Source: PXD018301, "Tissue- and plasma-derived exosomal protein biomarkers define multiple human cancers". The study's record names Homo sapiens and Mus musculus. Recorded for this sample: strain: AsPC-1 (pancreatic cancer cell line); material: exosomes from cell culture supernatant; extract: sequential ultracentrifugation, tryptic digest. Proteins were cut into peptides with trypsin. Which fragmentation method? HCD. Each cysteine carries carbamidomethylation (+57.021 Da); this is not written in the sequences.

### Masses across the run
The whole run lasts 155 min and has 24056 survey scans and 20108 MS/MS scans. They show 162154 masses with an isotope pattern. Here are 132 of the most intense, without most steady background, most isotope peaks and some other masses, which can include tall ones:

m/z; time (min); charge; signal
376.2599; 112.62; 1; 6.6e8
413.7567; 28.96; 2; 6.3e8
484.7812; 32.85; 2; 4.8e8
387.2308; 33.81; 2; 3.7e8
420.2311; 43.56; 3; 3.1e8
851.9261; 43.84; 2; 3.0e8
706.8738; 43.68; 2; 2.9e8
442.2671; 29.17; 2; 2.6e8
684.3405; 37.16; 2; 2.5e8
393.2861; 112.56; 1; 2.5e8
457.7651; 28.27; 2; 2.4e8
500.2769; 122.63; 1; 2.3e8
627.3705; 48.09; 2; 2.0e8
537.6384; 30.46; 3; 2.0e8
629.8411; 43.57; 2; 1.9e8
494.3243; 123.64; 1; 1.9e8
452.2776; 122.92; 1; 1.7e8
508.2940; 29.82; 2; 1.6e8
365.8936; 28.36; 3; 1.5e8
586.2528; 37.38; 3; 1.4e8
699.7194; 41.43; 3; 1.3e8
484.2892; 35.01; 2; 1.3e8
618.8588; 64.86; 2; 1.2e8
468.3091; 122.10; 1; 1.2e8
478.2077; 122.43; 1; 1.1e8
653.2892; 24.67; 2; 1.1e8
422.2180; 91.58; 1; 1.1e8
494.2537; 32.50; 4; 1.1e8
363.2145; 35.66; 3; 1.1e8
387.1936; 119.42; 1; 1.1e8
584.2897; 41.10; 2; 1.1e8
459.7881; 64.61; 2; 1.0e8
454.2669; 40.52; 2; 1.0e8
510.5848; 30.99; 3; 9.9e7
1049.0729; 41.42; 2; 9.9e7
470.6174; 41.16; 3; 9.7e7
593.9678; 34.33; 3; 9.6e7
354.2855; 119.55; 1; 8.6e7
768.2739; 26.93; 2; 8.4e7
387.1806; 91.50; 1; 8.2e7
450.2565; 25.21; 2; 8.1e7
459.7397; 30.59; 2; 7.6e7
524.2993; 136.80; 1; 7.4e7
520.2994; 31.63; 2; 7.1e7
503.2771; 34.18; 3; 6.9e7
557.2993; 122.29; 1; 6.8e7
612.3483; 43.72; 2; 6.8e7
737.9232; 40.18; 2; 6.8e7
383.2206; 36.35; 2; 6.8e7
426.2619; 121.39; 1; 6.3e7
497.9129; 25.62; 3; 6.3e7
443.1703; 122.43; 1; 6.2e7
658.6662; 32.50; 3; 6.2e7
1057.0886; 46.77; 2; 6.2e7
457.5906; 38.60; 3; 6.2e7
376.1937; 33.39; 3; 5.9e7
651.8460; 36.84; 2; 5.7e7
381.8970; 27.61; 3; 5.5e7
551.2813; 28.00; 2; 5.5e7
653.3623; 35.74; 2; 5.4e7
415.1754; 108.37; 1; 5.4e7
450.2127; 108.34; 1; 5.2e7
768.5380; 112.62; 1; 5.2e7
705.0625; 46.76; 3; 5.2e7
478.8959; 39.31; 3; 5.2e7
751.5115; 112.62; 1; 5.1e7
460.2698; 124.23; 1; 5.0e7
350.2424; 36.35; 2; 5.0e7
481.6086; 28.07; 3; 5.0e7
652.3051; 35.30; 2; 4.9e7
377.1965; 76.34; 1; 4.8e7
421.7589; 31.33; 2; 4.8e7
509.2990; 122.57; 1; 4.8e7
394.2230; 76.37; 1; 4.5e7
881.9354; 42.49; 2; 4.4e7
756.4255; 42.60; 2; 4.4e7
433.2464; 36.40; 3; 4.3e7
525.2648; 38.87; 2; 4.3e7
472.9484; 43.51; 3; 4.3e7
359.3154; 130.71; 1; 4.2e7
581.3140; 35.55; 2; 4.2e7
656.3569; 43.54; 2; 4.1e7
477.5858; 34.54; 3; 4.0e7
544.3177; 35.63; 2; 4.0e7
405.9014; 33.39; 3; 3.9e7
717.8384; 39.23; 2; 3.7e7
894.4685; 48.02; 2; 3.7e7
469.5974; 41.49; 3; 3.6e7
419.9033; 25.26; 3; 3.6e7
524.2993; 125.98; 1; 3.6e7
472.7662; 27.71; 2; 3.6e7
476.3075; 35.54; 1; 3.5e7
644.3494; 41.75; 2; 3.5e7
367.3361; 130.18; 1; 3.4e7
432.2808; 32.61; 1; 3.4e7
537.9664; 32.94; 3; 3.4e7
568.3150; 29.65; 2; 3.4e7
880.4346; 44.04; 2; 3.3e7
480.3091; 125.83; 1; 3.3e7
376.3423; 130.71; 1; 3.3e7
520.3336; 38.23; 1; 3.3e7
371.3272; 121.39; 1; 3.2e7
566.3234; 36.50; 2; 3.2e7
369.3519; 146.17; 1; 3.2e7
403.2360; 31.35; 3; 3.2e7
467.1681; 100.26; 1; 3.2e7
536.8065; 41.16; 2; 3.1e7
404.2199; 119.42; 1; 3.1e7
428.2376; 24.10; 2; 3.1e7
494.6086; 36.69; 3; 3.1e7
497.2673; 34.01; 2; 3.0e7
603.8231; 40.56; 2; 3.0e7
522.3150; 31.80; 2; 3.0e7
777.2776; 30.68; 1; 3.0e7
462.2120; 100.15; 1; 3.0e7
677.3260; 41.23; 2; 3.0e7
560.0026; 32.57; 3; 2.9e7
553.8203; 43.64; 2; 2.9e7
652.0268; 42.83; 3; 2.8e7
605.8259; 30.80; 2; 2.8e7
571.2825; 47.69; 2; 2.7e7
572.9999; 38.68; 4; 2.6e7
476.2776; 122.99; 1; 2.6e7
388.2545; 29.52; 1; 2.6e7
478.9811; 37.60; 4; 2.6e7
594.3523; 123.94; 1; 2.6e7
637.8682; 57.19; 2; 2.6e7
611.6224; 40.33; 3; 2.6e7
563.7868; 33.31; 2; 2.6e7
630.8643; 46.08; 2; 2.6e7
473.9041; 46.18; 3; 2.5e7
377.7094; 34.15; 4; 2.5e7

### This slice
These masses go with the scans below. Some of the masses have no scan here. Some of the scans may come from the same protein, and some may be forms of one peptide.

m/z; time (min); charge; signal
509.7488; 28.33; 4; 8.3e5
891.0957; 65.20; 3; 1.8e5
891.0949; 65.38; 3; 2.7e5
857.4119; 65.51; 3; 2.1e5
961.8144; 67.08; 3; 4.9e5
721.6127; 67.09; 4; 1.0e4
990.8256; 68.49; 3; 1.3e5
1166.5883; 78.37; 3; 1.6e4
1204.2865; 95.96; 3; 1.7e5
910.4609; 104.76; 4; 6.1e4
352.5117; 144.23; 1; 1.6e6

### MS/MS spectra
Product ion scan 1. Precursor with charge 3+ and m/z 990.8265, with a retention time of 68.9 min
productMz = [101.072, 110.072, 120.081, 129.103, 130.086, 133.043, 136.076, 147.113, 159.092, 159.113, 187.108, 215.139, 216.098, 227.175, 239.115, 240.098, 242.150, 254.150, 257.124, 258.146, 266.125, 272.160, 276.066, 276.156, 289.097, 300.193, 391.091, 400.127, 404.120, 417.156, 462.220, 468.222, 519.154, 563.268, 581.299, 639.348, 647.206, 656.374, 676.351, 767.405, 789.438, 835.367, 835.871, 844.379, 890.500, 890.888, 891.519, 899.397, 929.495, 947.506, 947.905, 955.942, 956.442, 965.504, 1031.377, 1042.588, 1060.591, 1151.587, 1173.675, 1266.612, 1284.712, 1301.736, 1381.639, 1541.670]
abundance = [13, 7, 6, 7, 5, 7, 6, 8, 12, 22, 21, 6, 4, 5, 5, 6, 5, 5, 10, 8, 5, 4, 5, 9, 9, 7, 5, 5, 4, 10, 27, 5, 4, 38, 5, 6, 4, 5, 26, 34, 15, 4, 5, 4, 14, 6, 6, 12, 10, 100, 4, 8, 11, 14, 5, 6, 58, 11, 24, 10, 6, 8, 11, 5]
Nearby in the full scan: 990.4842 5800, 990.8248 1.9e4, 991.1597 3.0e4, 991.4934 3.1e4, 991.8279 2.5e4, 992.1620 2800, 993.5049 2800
Ions assigned:
- 147.11: y(1) +K
- 276.16: y(2) +E
- 462.22: y(4) +GE
- 563.27: y(5) +T
- 676.35: y(6) +L
- 789.44: y(7) +L
- 947.51: y(9) +GT
- 1060.59: y(10) +L
- 1173.68: y(11) +L
- 1301.74: y(12) +Q
- 187.11: b(2) +SV
- 300.19: b(3) +L
- 639.35: b(6) +TTH
- 767.41: b(7) +Q
- 965.50: b(9) +PT
- 1151.59: b(10) +W
- 1266.61: b(11) +D
- 1381.64: b(12) +D
- 1541.67: b(13) +C
- 835.37: b(14)^2+ +Q
- 899.40: b(15)^2+ +Q
- 955.94: b(16)^2+ +L
- 129.10: y(1)-H2O
- 130.09: y(1)-NH3
- 258.15: y(2)-H2O
- 929.50: y(9)-H2O
- 1042.59: y(10)-H2O
- 1284.71: y(12)-NH3
- 890.89: b(15)-NH3^2+
- 159.11: a(2)
- 215.14: internal LT
- 227.18: internal LL
- 239.12: internal TH
- 242.15: internal QL
- 254.15: internal LGT-H2O
- 257.12: internal QQ
- 266.13: internal HQ
- 272.16: internal LGT
- 276.07: internal DC
- 289.10: internal CQ
- 391.09: internal DDC
- 417.16: internal CQQ
- 468.22: internal TTHQ
- 519.15: internal DDCQ
- 101.07: imm(Q)
- 110.07: imm(H)
- 133.04: imm(C(cam))
- 159.09: imm(W)
- 835.87: b(14)^2+ isotope
- 956.44: b(16)^2+ isotope
Possible identities:
1) SVLTTHQPTWDDCQQLLGTLLTGEEK (confidence 99%)

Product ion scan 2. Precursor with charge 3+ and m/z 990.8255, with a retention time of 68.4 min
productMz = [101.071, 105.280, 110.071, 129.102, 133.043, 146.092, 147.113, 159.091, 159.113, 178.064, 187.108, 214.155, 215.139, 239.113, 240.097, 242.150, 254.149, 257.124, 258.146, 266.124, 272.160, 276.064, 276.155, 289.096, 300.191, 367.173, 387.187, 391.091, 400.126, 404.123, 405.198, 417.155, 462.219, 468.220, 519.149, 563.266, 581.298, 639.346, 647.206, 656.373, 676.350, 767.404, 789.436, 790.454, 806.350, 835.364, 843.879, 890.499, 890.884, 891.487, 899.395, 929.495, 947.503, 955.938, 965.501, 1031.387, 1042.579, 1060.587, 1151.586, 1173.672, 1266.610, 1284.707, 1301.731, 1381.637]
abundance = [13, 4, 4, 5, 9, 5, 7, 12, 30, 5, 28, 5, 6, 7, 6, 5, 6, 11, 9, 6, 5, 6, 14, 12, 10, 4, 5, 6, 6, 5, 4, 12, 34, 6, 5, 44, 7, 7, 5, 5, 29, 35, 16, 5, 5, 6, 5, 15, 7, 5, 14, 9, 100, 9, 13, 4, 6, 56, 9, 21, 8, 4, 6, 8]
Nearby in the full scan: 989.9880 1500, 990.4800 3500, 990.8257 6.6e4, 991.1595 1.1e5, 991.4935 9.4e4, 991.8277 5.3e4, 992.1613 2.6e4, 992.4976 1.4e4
Same precursor as scan 1. Recurring here: that scan's y(4), y(5), y(6), y(7), y(9), y(10), y(11) and y(12).
Ions assigned:
- 147.11: y(1) +K
- 276.16: y(2) +E
- 405.20: y(3) +E
- 462.22: y(4) +G
- 563.27: y(5) +T
- 676.35: y(6) +L
- 789.44: y(7) +L
- 947.50: y(9) +GT
- 1060.59: y(10) +L
- 1173.67: y(11) +L
- 1301.73: y(12) +Q
- 187.11: b(2) +SV
- 300.19: b(3) +L
- 639.35: b(6) +TTH
- 767.40: b(7) +Q
- 965.50: b(9) +PT
- 1151.59: b(10) +W
- 1266.61: b(11) +D
- 1381.64: b(12) +D
- 835.36: b(14)^2+ +CQ
- 899.40: b(15)^2+ +Q
- 955.94: b(16)^2+ +L
- 129.10: y(1)-H2O
- 258.15: y(2)-H2O
- 387.19: y(3)-H2O
- 929.50: y(9)-H2O
- 1042.58: y(10)-H2O
- 1284.71: y(12)-NH3
- 890.88: b(15)-NH3^2+
- 159.11: a(2)
- 214.16: internal QL-CO
- 215.14: internal LT
- 239.11: internal TH
- 242.15: internal QL
- 254.15: internal LGT-H2O
- 257.12: internal QQ
- 266.12: internal HQ
- 272.16: internal LGT
- 276.06: internal DC
- 289.10: internal CQ
- 367.17: internal THQ
- 391.09: internal DDC
- 404.12: internal DCQ
- 417.16: internal CQQ
- 468.22: internal TTHQ
- 519.15: internal DDCQ
- 101.07: imm(Q)
- 110.07: imm(H)
- 133.04: imm(C(cam))
- 159.09: imm(W)
Possible identities:
1) SVLTTHQPTWDDCQQLLGTLLTGEEK (confidence 99%)

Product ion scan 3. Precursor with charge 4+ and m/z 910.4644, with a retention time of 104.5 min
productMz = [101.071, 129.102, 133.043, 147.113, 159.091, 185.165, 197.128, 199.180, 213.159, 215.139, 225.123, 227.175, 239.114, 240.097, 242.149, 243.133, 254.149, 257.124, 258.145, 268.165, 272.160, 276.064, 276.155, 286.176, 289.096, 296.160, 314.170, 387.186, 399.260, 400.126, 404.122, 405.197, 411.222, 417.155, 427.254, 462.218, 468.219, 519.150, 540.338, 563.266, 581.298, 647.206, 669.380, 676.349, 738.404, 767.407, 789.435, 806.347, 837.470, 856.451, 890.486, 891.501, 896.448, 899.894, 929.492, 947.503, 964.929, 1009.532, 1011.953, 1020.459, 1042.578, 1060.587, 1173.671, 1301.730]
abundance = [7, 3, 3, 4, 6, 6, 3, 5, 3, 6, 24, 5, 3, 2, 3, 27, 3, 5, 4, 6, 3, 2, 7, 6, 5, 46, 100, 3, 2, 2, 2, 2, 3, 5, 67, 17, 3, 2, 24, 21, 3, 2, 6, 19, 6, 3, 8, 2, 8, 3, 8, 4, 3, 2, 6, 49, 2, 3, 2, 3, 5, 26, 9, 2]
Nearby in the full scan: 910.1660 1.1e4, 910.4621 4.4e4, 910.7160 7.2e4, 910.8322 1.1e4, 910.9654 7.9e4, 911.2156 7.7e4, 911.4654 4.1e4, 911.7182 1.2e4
Compared with scan 1, the neutral mass is about 668.37 Da heavier. Shared peaks include scan 1's y(4), y(5), y(6), y(7), y(9), y(10), y(11) and y(12).
Ions assigned:
- 147.11: y(1) +K
- 276.16: y(2) +E
- 405.20: y(3) +E
- 462.22: y(4) +G
- 563.27: y(5) +T
- 676.35: y(6) +L
- 789.44: y(7) +L
- 890.49: y(8) +T
- 947.50: y(9) +G
- 1060.59: y(10) +L
- 1173.67: y(11) +L
- 1301.73: y(12) +Q
- 243.13: b(2) +[+27.9949]-LT
- 314.17: b(3) +A
- 427.25: b(4) +L
- 540.34: b(5) +I
- 669.38: b(6) +E
- 129.10: y(1)-H2O
- 258.15: y(2)-H2O
- 387.19: y(3)-H2O
- 929.49: y(9)-H2O
- 1042.58: y(10)-H2O
- 225.12: b(2)-H2O
- 296.16: b(3)-H2O
- 738.40: b(7)-H2O
- 837.47: b(8)-H2O
- 215.14: a(2)
- 286.18: a(3)
- 399.26: a(4)
- 185.17: internal VL-CO
- 199.18: internal LI-CO
- 213.16: internal VL
- 227.18: internal LI
- 239.11: internal TH
- 242.15: internal QL
- 254.15: internal LGT-H2O
- 257.12: internal QQ
- 272.16: internal LGT
- 276.06: internal DC
- 289.10: internal CQ
- 404.12: internal DCQ
- 417.16: internal CQQ
- 468.22: internal TTHQ
- 519.15: internal DDCQ
- 101.07: imm(Q)
- 133.04: imm(C(cam))
- 159.09: imm(W)
Possible identities:
1) [+27.9949]-LTALIESVLTTHQPTWDDCQQLLGTLLTGEEK (confidence 85%)

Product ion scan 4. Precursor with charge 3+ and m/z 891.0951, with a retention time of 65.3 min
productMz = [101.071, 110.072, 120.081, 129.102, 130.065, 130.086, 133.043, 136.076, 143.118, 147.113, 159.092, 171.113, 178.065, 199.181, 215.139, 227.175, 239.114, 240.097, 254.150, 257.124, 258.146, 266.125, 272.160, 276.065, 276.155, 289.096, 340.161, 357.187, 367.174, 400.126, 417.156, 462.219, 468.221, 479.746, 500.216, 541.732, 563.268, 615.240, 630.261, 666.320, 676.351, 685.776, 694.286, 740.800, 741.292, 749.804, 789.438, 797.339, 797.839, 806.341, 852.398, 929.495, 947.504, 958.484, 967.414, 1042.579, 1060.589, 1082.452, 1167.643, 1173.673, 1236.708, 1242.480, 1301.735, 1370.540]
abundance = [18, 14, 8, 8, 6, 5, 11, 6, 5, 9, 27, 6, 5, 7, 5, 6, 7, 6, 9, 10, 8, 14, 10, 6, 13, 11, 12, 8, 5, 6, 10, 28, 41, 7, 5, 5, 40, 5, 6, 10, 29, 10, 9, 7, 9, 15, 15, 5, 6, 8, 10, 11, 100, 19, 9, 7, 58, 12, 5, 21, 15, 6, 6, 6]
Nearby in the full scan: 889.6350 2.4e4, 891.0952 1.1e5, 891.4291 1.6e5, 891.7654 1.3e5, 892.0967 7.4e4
Against scan 2, this peptide measures about 299.19 Da lighter. Recurring here: that scan's y(4), y(5), y(6), y(7), y(9), y(10), y(11) and y(12). Shifted by that mass: scan 2's b(6) to 340.16 (b(3) here), b(7) to 468.22 (b(4) here), b(9) to 666.32 (b(6) here), b(10) to 852.40 (b(7) here), b(12) to 1082.45 (b(9) here).
Ions assigned:
- 147.11: y(1) +K
- 276.16: y(2) +E
- 462.22: y(4) +GE
- 563.27: y(5) +T
- 676.35: y(6) +L
- 789.44: y(7) +L
- 947.50: y(9) +GT
- 1060.59: y(10) +L
- 1173.67: y(11) +L
- 1301.74: y(12) +Q
- 340.16: b(3) +TTH
- 468.22: b(4) +Q
- 666.32: b(6) +PT
- 852.40: b(7) +W
- 1082.45: b(9) +DD
- 541.73: b(9)^2+
- 1242.48: b(10) +C
- 1370.54: b(11) +Q
- 685.78: b(11)^2+
- 749.80: b(12)^2+ +Q
- 806.34: b(13)^2+ +L
- 129.10: y(1)-H2O
- 130.09: y(1)-NH3
- 258.15: y(2)-H2O
- 929.50: y(9)-H2O
- 1042.58: y(10)-H2O
- 740.80: b(12)-H2O^2+
- 741.29: b(12)-NH3^2+
- 797.34: b(13)-H2O^2+
- 797.84: b(13)-NH3^2+
- 143.12: internal LG-CO
- 171.11: internal LG
- 199.18: internal LL-CO
- 215.14: internal TL
- 227.18: internal LL
- 239.11: internal TH
- 254.15: internal LGT-H2O
- 257.12: internal QQ
- 266.13: internal HQ
- 272.16: internal LGT
- 276.07: internal DC
- 289.10: internal CQ
- 367.17: internal THQ
- 417.16: internal CQQ
- 500.22: internal PTWD
- 615.24: internal PTWDD
- 101.07: imm(Q)
- 110.07: imm(H)
- 133.04: imm(C(cam))
- 159.09: imm(W)
Possible identities:
1) TTHQPTWDDCQQLLGTLLTGEEK (confidence 99%)

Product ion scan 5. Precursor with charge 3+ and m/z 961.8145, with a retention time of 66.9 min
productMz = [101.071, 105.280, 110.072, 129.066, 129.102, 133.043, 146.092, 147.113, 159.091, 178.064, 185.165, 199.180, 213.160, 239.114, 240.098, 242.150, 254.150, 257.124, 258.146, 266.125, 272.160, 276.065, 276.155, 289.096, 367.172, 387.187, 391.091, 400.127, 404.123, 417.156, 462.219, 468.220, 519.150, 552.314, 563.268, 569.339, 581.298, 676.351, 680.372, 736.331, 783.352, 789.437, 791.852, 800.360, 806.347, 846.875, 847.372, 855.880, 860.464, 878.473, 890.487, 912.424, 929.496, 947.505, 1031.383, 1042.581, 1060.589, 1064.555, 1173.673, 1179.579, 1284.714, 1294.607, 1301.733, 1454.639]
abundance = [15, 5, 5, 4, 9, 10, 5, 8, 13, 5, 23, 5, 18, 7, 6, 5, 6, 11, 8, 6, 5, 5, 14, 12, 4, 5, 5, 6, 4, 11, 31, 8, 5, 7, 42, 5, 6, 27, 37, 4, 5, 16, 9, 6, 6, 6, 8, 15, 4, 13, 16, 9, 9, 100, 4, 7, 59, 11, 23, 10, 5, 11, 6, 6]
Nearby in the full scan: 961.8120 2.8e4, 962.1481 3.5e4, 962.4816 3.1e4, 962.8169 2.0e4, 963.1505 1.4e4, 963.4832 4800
Compared with scan 2, this peptide measures about 87.03 Da lighter. Shared peaks include scan 2's y(4), y(5), y(6), y(7), y(9), y(10), y(11) and y(12). Shifted by that mass: that scan's b(3) to 213.16 (b(2) here), b(6) to 552.31 (b(5) here), b(7) to 680.37 (b(6) here), b(9) to 878.47 (b(8) here), b(10) to 1064.56 (b(9) here).
Ions assigned:
- 147.11: y(1) +K
- 276.16: y(2) +E
- 462.22: y(4) +GE
- 563.27: y(5) +T
- 676.35: y(6) +L
- 789.44: y(7) +L
- 890.49: y(8) +T
- 947.51: y(9) +G
- 1060.59: y(10) +L
- 1173.67: y(11) +L
- 1301.73: y(12) +Q
- 213.16: b(2) +VL
- 552.31: b(5) +TTH
- 680.37: b(6) +Q
- 878.47: b(8) +PT
- 1064.56: b(9) +W
- 1179.58: b(10) +D
- 1294.61: b(11) +D
- 1454.64: b(12) +C
- 791.85: b(13)^2+ +Q
- 855.88: b(14)^2+ +Q
- 912.42: b(15)^2+ +L
- 129.10: y(1)-H2O
- 258.15: y(2)-H2O
- 387.19: y(3)-H2O
- 929.50: y(9)-H2O
- 1042.58: y(10)-H2O
- 1284.71: y(12)-NH3
- 860.46: b(8)-H2O
- 846.88: b(14)-H2O^2+
- 847.37: b(14)-NH3^2+
- 185.17: a(2)
- 239.11: internal TH
- 242.15: internal QL
- 254.15: internal LGT-H2O
- 257.12: internal QQ
- 266.13: internal HQ
- 272.16: internal LGT
- 276.07: internal DC
- 289.10: internal CQ
- 367.17: internal THQ
- 391.09: internal DDC
- 404.12: internal DCQ
- 417.16: internal CQQ
- 468.22: internal TTHQ
- 519.15: internal DDCQ
- 101.07: imm(Q)
- 110.07: imm(H)
- 133.04: imm(C(cam))
- 159.09: imm(W)
Possible identities:
1) VLTTHQPTWDDCQQLLGTLLTGEEK (confidence 99%)

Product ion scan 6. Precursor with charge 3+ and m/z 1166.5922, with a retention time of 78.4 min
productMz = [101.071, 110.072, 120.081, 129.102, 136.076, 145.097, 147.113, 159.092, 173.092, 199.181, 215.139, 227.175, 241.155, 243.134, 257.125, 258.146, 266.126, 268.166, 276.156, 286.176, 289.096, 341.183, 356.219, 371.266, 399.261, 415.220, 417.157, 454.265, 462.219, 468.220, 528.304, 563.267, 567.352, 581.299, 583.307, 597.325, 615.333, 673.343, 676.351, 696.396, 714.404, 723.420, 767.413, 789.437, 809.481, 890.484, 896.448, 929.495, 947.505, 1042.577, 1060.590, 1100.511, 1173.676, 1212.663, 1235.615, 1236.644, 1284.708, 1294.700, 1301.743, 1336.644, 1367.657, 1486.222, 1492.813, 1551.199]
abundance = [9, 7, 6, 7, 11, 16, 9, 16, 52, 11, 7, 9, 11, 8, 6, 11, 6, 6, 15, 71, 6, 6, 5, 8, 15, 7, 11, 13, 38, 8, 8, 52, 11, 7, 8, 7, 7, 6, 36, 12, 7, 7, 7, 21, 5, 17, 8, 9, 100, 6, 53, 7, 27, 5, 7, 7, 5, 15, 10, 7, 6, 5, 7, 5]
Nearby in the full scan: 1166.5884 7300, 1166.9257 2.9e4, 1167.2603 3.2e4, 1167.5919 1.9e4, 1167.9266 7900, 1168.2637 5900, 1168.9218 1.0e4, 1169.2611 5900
Relative to scan 1, the neutral mass is about 527.30 Da heavier. Shared peaks include scan 1's y(4), y(5), y(6), y(7), y(9), y(10), y(11) and y(12). Shifted by that mass: that scan's b(2) to 714.40 (b(7) here), b(7) to 1294.70 (b(12) here), b(9) to 1492.81 (b(14) here).
Ions assigned:
- 147.11: y(1) +K
- 276.16: y(2) +E
- 462.22: y(4) +GE
- 563.27: y(5) +T
- 676.35: y(6) +L
- 789.44: y(7) +L
- 890.48: y(8) +T
- 947.51: y(9) +G
- 1060.59: y(10) +L
- 1173.68: y(11) +L
- 1301.74: y(12) +Q
- 173.09: b(2) +TA
- 286.18: b(3) +L
- 399.26: b(4) +I
- 528.30: b(5) +E
- 615.33: b(6) +S
- 714.40: b(7) +V
- 1294.70: b(12)
- 1492.81: b(14) +PT
- 129.10: y(1)-H2O
- 258.15: y(2)-H2O
- 929.50: y(9)-H2O
- 1042.58: y(10)-H2O
- 1284.71: y(12)-NH3
- 268.17: b(3)-H2O
- 597.33: b(6)-H2O
- 696.40: b(7)-H2O
- 809.48: b(8)-H2O
- 145.10: a(2)
- 371.27: a(4)
- 199.18: internal LI-CO
- 215.14: internal LT
- 227.18: internal LI
- 243.13: internal IE
- 257.13: internal QQ
- 266.13: internal HQ
- 289.10: internal CQ
- 356.22: internal LIE
- 417.16: internal CQQ
- 468.22: internal TTHQ
- 101.07: imm(Q)
- 110.07: imm(H)
- 159.09: imm(W)
Possible identities:
1) TALIESVLTTHQPTWDDCQQLLGTLLTGEEK (confidence 99%)

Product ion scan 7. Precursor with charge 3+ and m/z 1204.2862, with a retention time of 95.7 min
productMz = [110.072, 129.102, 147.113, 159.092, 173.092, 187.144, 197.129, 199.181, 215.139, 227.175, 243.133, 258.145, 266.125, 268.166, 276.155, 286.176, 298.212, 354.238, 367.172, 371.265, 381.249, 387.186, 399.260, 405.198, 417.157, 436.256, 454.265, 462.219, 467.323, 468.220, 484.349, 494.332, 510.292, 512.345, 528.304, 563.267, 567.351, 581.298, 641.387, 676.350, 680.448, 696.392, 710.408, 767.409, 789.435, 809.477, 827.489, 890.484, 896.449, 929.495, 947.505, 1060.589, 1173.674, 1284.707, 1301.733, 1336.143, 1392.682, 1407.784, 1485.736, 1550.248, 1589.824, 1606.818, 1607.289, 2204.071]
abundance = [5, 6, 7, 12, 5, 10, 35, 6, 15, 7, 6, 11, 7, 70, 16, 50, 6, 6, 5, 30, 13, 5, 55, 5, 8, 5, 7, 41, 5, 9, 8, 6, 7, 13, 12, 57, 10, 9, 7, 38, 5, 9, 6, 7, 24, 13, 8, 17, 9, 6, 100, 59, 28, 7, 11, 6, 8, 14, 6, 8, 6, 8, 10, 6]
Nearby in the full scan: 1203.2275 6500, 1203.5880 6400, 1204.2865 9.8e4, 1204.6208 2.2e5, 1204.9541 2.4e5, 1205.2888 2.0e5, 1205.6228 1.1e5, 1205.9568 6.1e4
Compared with scan 3, this peptide measures about 27.99 Da lighter. Recurring here: that scan's y(5), y(6), y(7), y(8), y(9), y(10), y(11) and y(12). Shifted by that mass: scan 3's b(2) to 215.14, b(3) to 286.18, b(4) to 399.26, b(5) to 512.35, b(6) to 641.39.
Ions assigned:
- 147.11: y(1) +K
- 276.16: y(2) +E
- 405.20: y(3) +E
- 462.22: y(4) +G
- 563.27: y(5) +T
- 676.35: y(6) +L
- 789.44: y(7) +L
- 890.48: y(8) +T
- 947.51: y(9) +G
- 1060.59: y(10) +L
- 1173.67: y(11) +L
- 1301.73: y(12) +Q
- 1589.82: y(14) +CQ
- 2204.07: y(19)
- 1336.14: y(23)^2+
- 1392.68: y(24)^2+ +L
- 1485.74: y(26)^2+ +SV
- 1550.25: y(27)^2+ +E
- 215.14: b(2) +LT
- 286.18: b(3) +A
- 399.26: b(4) +L
- 512.35: b(5) +I
- 641.39: b(6) +E
- 827.49: b(8) +SV
- 1407.78: b(13)
- 129.10: y(1)-H2O
- 258.15: y(2)-H2O
- 387.19: y(3)-H2O
- 929.50: y(9)-H2O
- 1284.71: y(12)-NH3
- 197.13: b(2)-H2O
- 268.17: b(3)-H2O
- 381.25: b(4)-H2O
- 494.33: b(5)-H2O
- 710.41: b(7)-H2O
- 809.48: b(8)-H2O
- 187.14: a(2)
- 371.27: a(4)
- 484.35: a(5)
- 173.09: internal TA
- 199.18: internal LI-CO
- 227.18: internal LI
- 243.13: internal IE
- 266.13: internal HQ
- 298.21: internal ALI
- 367.17: internal THQ
- 417.16: internal CQQ
- 468.22: internal TTHQ
- 110.07: imm(H)
- 159.09: imm(W)
Possible identities:
1) LTALIESVLTTHQPTWDDCQQLLGTLLTGEEK (confidence 99%)

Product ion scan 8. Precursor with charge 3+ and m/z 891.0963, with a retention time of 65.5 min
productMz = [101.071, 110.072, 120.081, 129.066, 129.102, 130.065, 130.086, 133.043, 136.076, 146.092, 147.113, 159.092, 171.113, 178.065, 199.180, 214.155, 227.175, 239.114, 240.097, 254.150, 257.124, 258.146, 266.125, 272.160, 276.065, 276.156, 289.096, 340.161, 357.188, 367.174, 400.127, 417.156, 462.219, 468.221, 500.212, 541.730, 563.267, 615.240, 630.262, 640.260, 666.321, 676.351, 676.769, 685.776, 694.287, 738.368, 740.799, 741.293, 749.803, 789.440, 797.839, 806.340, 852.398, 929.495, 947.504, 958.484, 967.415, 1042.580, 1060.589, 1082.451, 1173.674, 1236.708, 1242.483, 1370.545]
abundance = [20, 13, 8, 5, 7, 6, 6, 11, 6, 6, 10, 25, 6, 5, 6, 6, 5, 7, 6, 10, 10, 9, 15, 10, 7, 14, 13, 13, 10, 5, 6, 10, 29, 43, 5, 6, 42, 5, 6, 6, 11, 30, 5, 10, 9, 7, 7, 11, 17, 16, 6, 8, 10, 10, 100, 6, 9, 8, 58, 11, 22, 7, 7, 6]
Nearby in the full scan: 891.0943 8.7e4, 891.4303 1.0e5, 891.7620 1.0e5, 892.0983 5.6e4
Same precursor as scan 4 and at about the same time. Recurring here: that scan's y(2), y(4), y(5), y(6), y(7), y(9), y(10) and y(11).
Ions assigned:
- 147.11: y(1) +K
- 276.16: y(2) +E
- 462.22: y(4) +GE
- 563.27: y(5) +T
- 676.35: y(6) +L
- 789.44: y(7) +L
- 947.50: y(9) +GT
- 1060.59: y(10) +L
- 1173.67: y(11) +L
- 340.16: b(3) +TTH
- 468.22: b(4) +Q
- 666.32: b(6) +PT
- 852.40: b(7) +W
- 1082.45: b(9) +DD
- 541.73: b(9)^2+
- 1242.48: b(10) +C
- 1370.55: b(11) +Q
- 685.78: b(11)^2+
- 749.80: b(12)^2+ +Q
- 806.34: b(13)^2+ +L
- 129.10: y(1)-H2O
- 130.09: y(1)-NH3
- 258.15: y(2)-H2O
- 929.50: y(9)-H2O
- 1042.58: y(10)-H2O
- 676.77: b(11)-H2O^2+
- 740.80: b(12)-H2O^2+
- 741.29: b(12)-NH3^2+
- 797.84: b(13)-NH3^2+
- 171.11: internal LG
- 199.18: internal LL-CO
- 227.18: internal LL
- 239.11: internal TH
- 254.15: internal LGT-H2O
- 257.12: internal QQ
- 266.13: internal HQ
- 272.16: internal LGT
- 276.07: internal DC
- 289.10: internal CQ
- 367.17: internal THQ
- 417.16: internal CQQ
- 500.21: internal PTWD
- 615.24: internal PTWDD
- 101.07: imm(Q)
- 110.07: imm(H)
- 133.04: imm(C(cam))
- 159.09: imm(W)
Possible identities:
1) TTHQPTWDDCQQLLGTLLTGEEK (confidence 99%)

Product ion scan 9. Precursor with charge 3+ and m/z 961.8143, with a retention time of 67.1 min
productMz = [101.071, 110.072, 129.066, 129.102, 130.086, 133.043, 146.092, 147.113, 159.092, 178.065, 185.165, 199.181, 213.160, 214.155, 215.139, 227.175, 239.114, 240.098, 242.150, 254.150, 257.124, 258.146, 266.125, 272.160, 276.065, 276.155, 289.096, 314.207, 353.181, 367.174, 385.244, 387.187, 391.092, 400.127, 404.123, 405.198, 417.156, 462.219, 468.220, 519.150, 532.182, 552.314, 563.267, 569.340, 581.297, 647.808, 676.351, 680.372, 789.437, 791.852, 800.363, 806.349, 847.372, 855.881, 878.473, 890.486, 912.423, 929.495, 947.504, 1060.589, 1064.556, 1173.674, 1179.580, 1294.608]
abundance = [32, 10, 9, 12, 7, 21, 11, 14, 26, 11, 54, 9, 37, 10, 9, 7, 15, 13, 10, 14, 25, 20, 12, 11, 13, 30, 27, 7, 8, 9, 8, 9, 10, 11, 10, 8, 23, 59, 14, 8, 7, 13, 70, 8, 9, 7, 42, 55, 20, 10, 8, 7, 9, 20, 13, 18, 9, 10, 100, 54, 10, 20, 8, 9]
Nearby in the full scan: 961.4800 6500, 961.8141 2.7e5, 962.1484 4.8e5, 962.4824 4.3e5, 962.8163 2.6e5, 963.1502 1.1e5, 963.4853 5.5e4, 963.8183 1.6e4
The same precursor as scan 5 and at about the same time. Recurring here: that scan's y(4), y(5), y(6), y(7), y(8), y(9), y(10) and y(11).
Ions assigned:
- 147.11: y(1) +K
- 276.16: y(2) +E
- 405.20: y(3) +E
- 462.22: y(4) +G
- 563.27: y(5) +T
- 676.35: y(6) +L
- 789.44: y(7) +L
- 890.49: y(8) +T
- 947.50: y(9) +G
- 1060.59: y(10) +L
- 1173.67: y(11) +L
- 213.16: b(2) +VL
- 314.21: b(3) +T
- 552.31: b(5) +TH
- 680.37: b(6) +Q
- 878.47: b(8) +PT
- 1064.56: b(9) +W
- 1179.58: b(10) +D
- 1294.61: b(11) +D
- 647.81: b(11)^2+
- 791.85: b(13)^2+ +CQ
- 855.88: b(14)^2+ +Q
- 912.42: b(15)^2+ +L
- 129.10: y(1)-H2O
- 130.09: y(1)-NH3
- 258.15: y(2)-H2O
- 387.19: y(3)-H2O
- 929.50: y(9)-H2O
- 847.37: b(14)-NH3^2+
- 185.17: a(2)
- 199.18: internal LL-CO
- 214.16: internal QL-CO
- 215.14: internal LT
- 227.18: internal LL
- 239.11: internal TH
- 242.15: internal QL
- 254.15: internal LGT-H2O
- 257.12: internal QQ
- 266.13: internal HQ
- 272.16: internal LGT
- 276.07: internal DC
- 289.10: internal CQ
- 367.17: internal THQ
- 385.24: internal LLGT
- 391.09: internal DDC
- 404.12: internal DCQ
- 417.16: internal CQQ
- 468.22: internal TTHQ
- 519.15: internal DDCQ
- 532.18: internal DCQQ
- 101.07: imm(Q)
- 110.07: imm(H)
- 133.04: imm(C(cam))
- 159.09: imm(W)
Possible identities:
1) VLTTHQPTWDDCQQLLGTLLTGEEK (confidence 99%)

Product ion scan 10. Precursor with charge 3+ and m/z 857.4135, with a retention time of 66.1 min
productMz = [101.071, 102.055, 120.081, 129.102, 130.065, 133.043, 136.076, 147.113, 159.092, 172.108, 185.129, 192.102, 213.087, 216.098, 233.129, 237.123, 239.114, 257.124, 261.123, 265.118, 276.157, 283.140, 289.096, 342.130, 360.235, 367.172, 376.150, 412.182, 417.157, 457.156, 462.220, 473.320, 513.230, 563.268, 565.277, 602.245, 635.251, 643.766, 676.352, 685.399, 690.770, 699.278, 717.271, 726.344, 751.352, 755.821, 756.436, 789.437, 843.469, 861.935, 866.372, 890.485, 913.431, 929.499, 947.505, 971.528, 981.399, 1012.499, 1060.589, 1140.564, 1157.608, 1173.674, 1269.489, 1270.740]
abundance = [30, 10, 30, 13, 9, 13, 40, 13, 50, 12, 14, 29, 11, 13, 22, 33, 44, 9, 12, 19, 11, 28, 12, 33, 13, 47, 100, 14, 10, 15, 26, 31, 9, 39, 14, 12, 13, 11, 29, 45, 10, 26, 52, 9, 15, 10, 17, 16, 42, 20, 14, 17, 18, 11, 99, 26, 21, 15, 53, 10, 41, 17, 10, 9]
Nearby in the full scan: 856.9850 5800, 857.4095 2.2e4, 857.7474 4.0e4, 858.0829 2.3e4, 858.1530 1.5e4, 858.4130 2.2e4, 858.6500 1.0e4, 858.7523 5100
Against scan 4, the neutral mass is about 101.04 Da lighter. The peaks in common include that scan's y(2), y(4), y(5), y(6), y(7), y(9), y(10) and y(11). Moved by the same mass: scan 4's b(3) to 239.11 (b(2) here), b(4) to 367.17 (b(3) here), b(6) to 565.28 (b(5) here), b(7) to 751.35 (b(6) here), b(9) to 981.40 (b(8) here).
Ions assigned:
- 147.11: y(1) +K
- 276.16: y(2) +E
- 462.22: y(4) +GE
- 563.27: y(5) +T
- 676.35: y(6) +L
- 789.44: y(7) +L
- 890.49: y(8) +T
- 947.51: y(9) +G
- 1060.59: y(10) +L
- 1173.67: y(11) +L
- 239.11: b(2) +TH
- 367.17: b(3) +Q
- 565.28: b(5) +PT
- 283.14: b(5)^2+
- 751.35: b(6) +W
- 866.37: b(7) +D
- 981.40: b(8) +D
- 1269.49: b(10) +CQ
- 635.25: b(10)^2+
- 699.28: b(11)^2+ +Q
- 755.82: b(12)^2+ +L
- 129.10: y(1)-H2O
- 929.50: y(9)-H2O
- 690.77: b(11)-NH3^2+
- 257.12: internal QQ
- 289.10: internal CQ
- 417.16: internal CQQ
- 101.07: imm(Q)
- 102.06: imm(E)
- 133.04: imm(C(cam))
- 159.09: imm(W)
Possible identities:
1) THQPTWDDCQQLLGTLLTGEEK (confidence 99%)

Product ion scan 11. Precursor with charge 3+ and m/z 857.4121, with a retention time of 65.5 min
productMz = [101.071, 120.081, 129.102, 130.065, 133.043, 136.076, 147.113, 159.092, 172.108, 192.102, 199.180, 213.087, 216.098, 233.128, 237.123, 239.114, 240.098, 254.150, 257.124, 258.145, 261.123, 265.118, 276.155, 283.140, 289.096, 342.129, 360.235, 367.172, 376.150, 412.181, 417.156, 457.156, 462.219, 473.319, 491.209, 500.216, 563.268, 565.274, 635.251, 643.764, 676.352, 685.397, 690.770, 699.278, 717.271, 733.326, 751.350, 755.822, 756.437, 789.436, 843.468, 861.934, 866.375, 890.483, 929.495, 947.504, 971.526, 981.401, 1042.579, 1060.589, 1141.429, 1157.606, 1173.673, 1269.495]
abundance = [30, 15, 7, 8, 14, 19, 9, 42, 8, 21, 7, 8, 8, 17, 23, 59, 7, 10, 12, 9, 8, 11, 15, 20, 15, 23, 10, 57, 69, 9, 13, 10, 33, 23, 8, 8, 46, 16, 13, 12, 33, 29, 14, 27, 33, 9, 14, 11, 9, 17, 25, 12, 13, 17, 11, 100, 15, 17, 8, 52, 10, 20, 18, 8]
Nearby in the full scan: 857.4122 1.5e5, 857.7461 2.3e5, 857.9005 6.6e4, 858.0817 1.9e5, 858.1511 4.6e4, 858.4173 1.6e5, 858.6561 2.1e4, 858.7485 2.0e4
The same precursor as scan 10. Recurring here: scan 10's y(4), y(5), y(6), y(7), y(8), y(9), y(10) and y(11).
Ions assigned:
- 147.11: y(1) +K
- 276.16: y(2) +E
- 462.22: y(4) +GE
- 563.27: y(5) +T
- 676.35: y(6) +L
- 789.44: y(7) +L
- 890.48: y(8) +T
- 947.50: y(9) +G
- 1060.59: y(10) +L
- 1173.67: y(11) +L
- 239.11: b(2) +TH
- 367.17: b(3) +Q
- 565.27: b(5) +PT
- 283.14: b(5)^2+
- 751.35: b(6) +W
- 866.38: b(7) +D
- 981.40: b(8) +D
- 491.21: b(8)^2+
- 1141.43: b(9) +C
- 1269.50: b(10) +Q
- 635.25: b(10)^2+
- 699.28: b(11)^2+ +Q
- 755.82: b(12)^2+ +L
- 129.10: y(1)-H2O
- 258.15: y(2)-H2O
- 929.50: y(9)-H2O
- 1042.58: y(10)-H2O
- 690.77: b(11)-NH3^2+
- 257.12: internal QQ
- 289.10: internal CQ
- 417.16: internal CQQ
- 500.22: internal PTWD
- 101.07: imm(Q)
- 133.04: imm(C(cam))
- 159.09: imm(W)
Possible identities:
1) THQPTWDDCQQLLGTLLTGEEK (confidence 99%)

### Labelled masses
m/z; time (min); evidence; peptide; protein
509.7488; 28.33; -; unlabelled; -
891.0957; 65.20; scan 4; TTHQPTWDDCQQLLGTLLTGEEK; Gag-Pol polyprotein (Q1KYL9)
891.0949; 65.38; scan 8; TTHQPTWDDCQQLLGTLLTGEEK; Gag-Pol polyprotein (Q1KYL9)
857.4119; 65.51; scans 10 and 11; THQPTWDDCQQLLGTLLTGEEK; Gag-Pol polyprotein (Q1KYL9)
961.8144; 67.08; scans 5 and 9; VLTTHQPTWDDCQQLLGTLLTGEEK; Gag-Pol polyprotein (Q1KYL9)
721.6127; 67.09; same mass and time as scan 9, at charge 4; VLTTHQPTWDDCQQLLGTLLTGEEK; Gag-Pol polyprotein (Q1KYL9)
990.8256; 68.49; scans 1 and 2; SVLTTHQPTWDDCQQLLGTLLTGEEK; Gag-Pol polyprotein (Q1KYL9)
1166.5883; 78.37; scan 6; TALIESVLTTHQPTWDDCQQLLGTLLTGEEK; Gag-Pol polyprotein (Q1KYL9)
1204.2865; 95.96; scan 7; LTALIESVLTTHQPTWDDCQQLLGTLLTGEEK; Gag-Pol polyprotein (Q1KYL9)
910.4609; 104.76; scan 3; [+27.9949]-LTALIESVLTTHQPTWDDCQQLLGTLLTGEEK; Gag-Pol polyprotein (Q1KYL9)
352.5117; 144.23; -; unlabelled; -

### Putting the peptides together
- Scans 1, 2, 3, 4, 5, 6, 7, 8, 9, 10 and 11: 6 peptides of Gag-Pol polyprotein (Q1KYL9, Mus musculus). These scans cover residues 251-282 of its 1734 residues.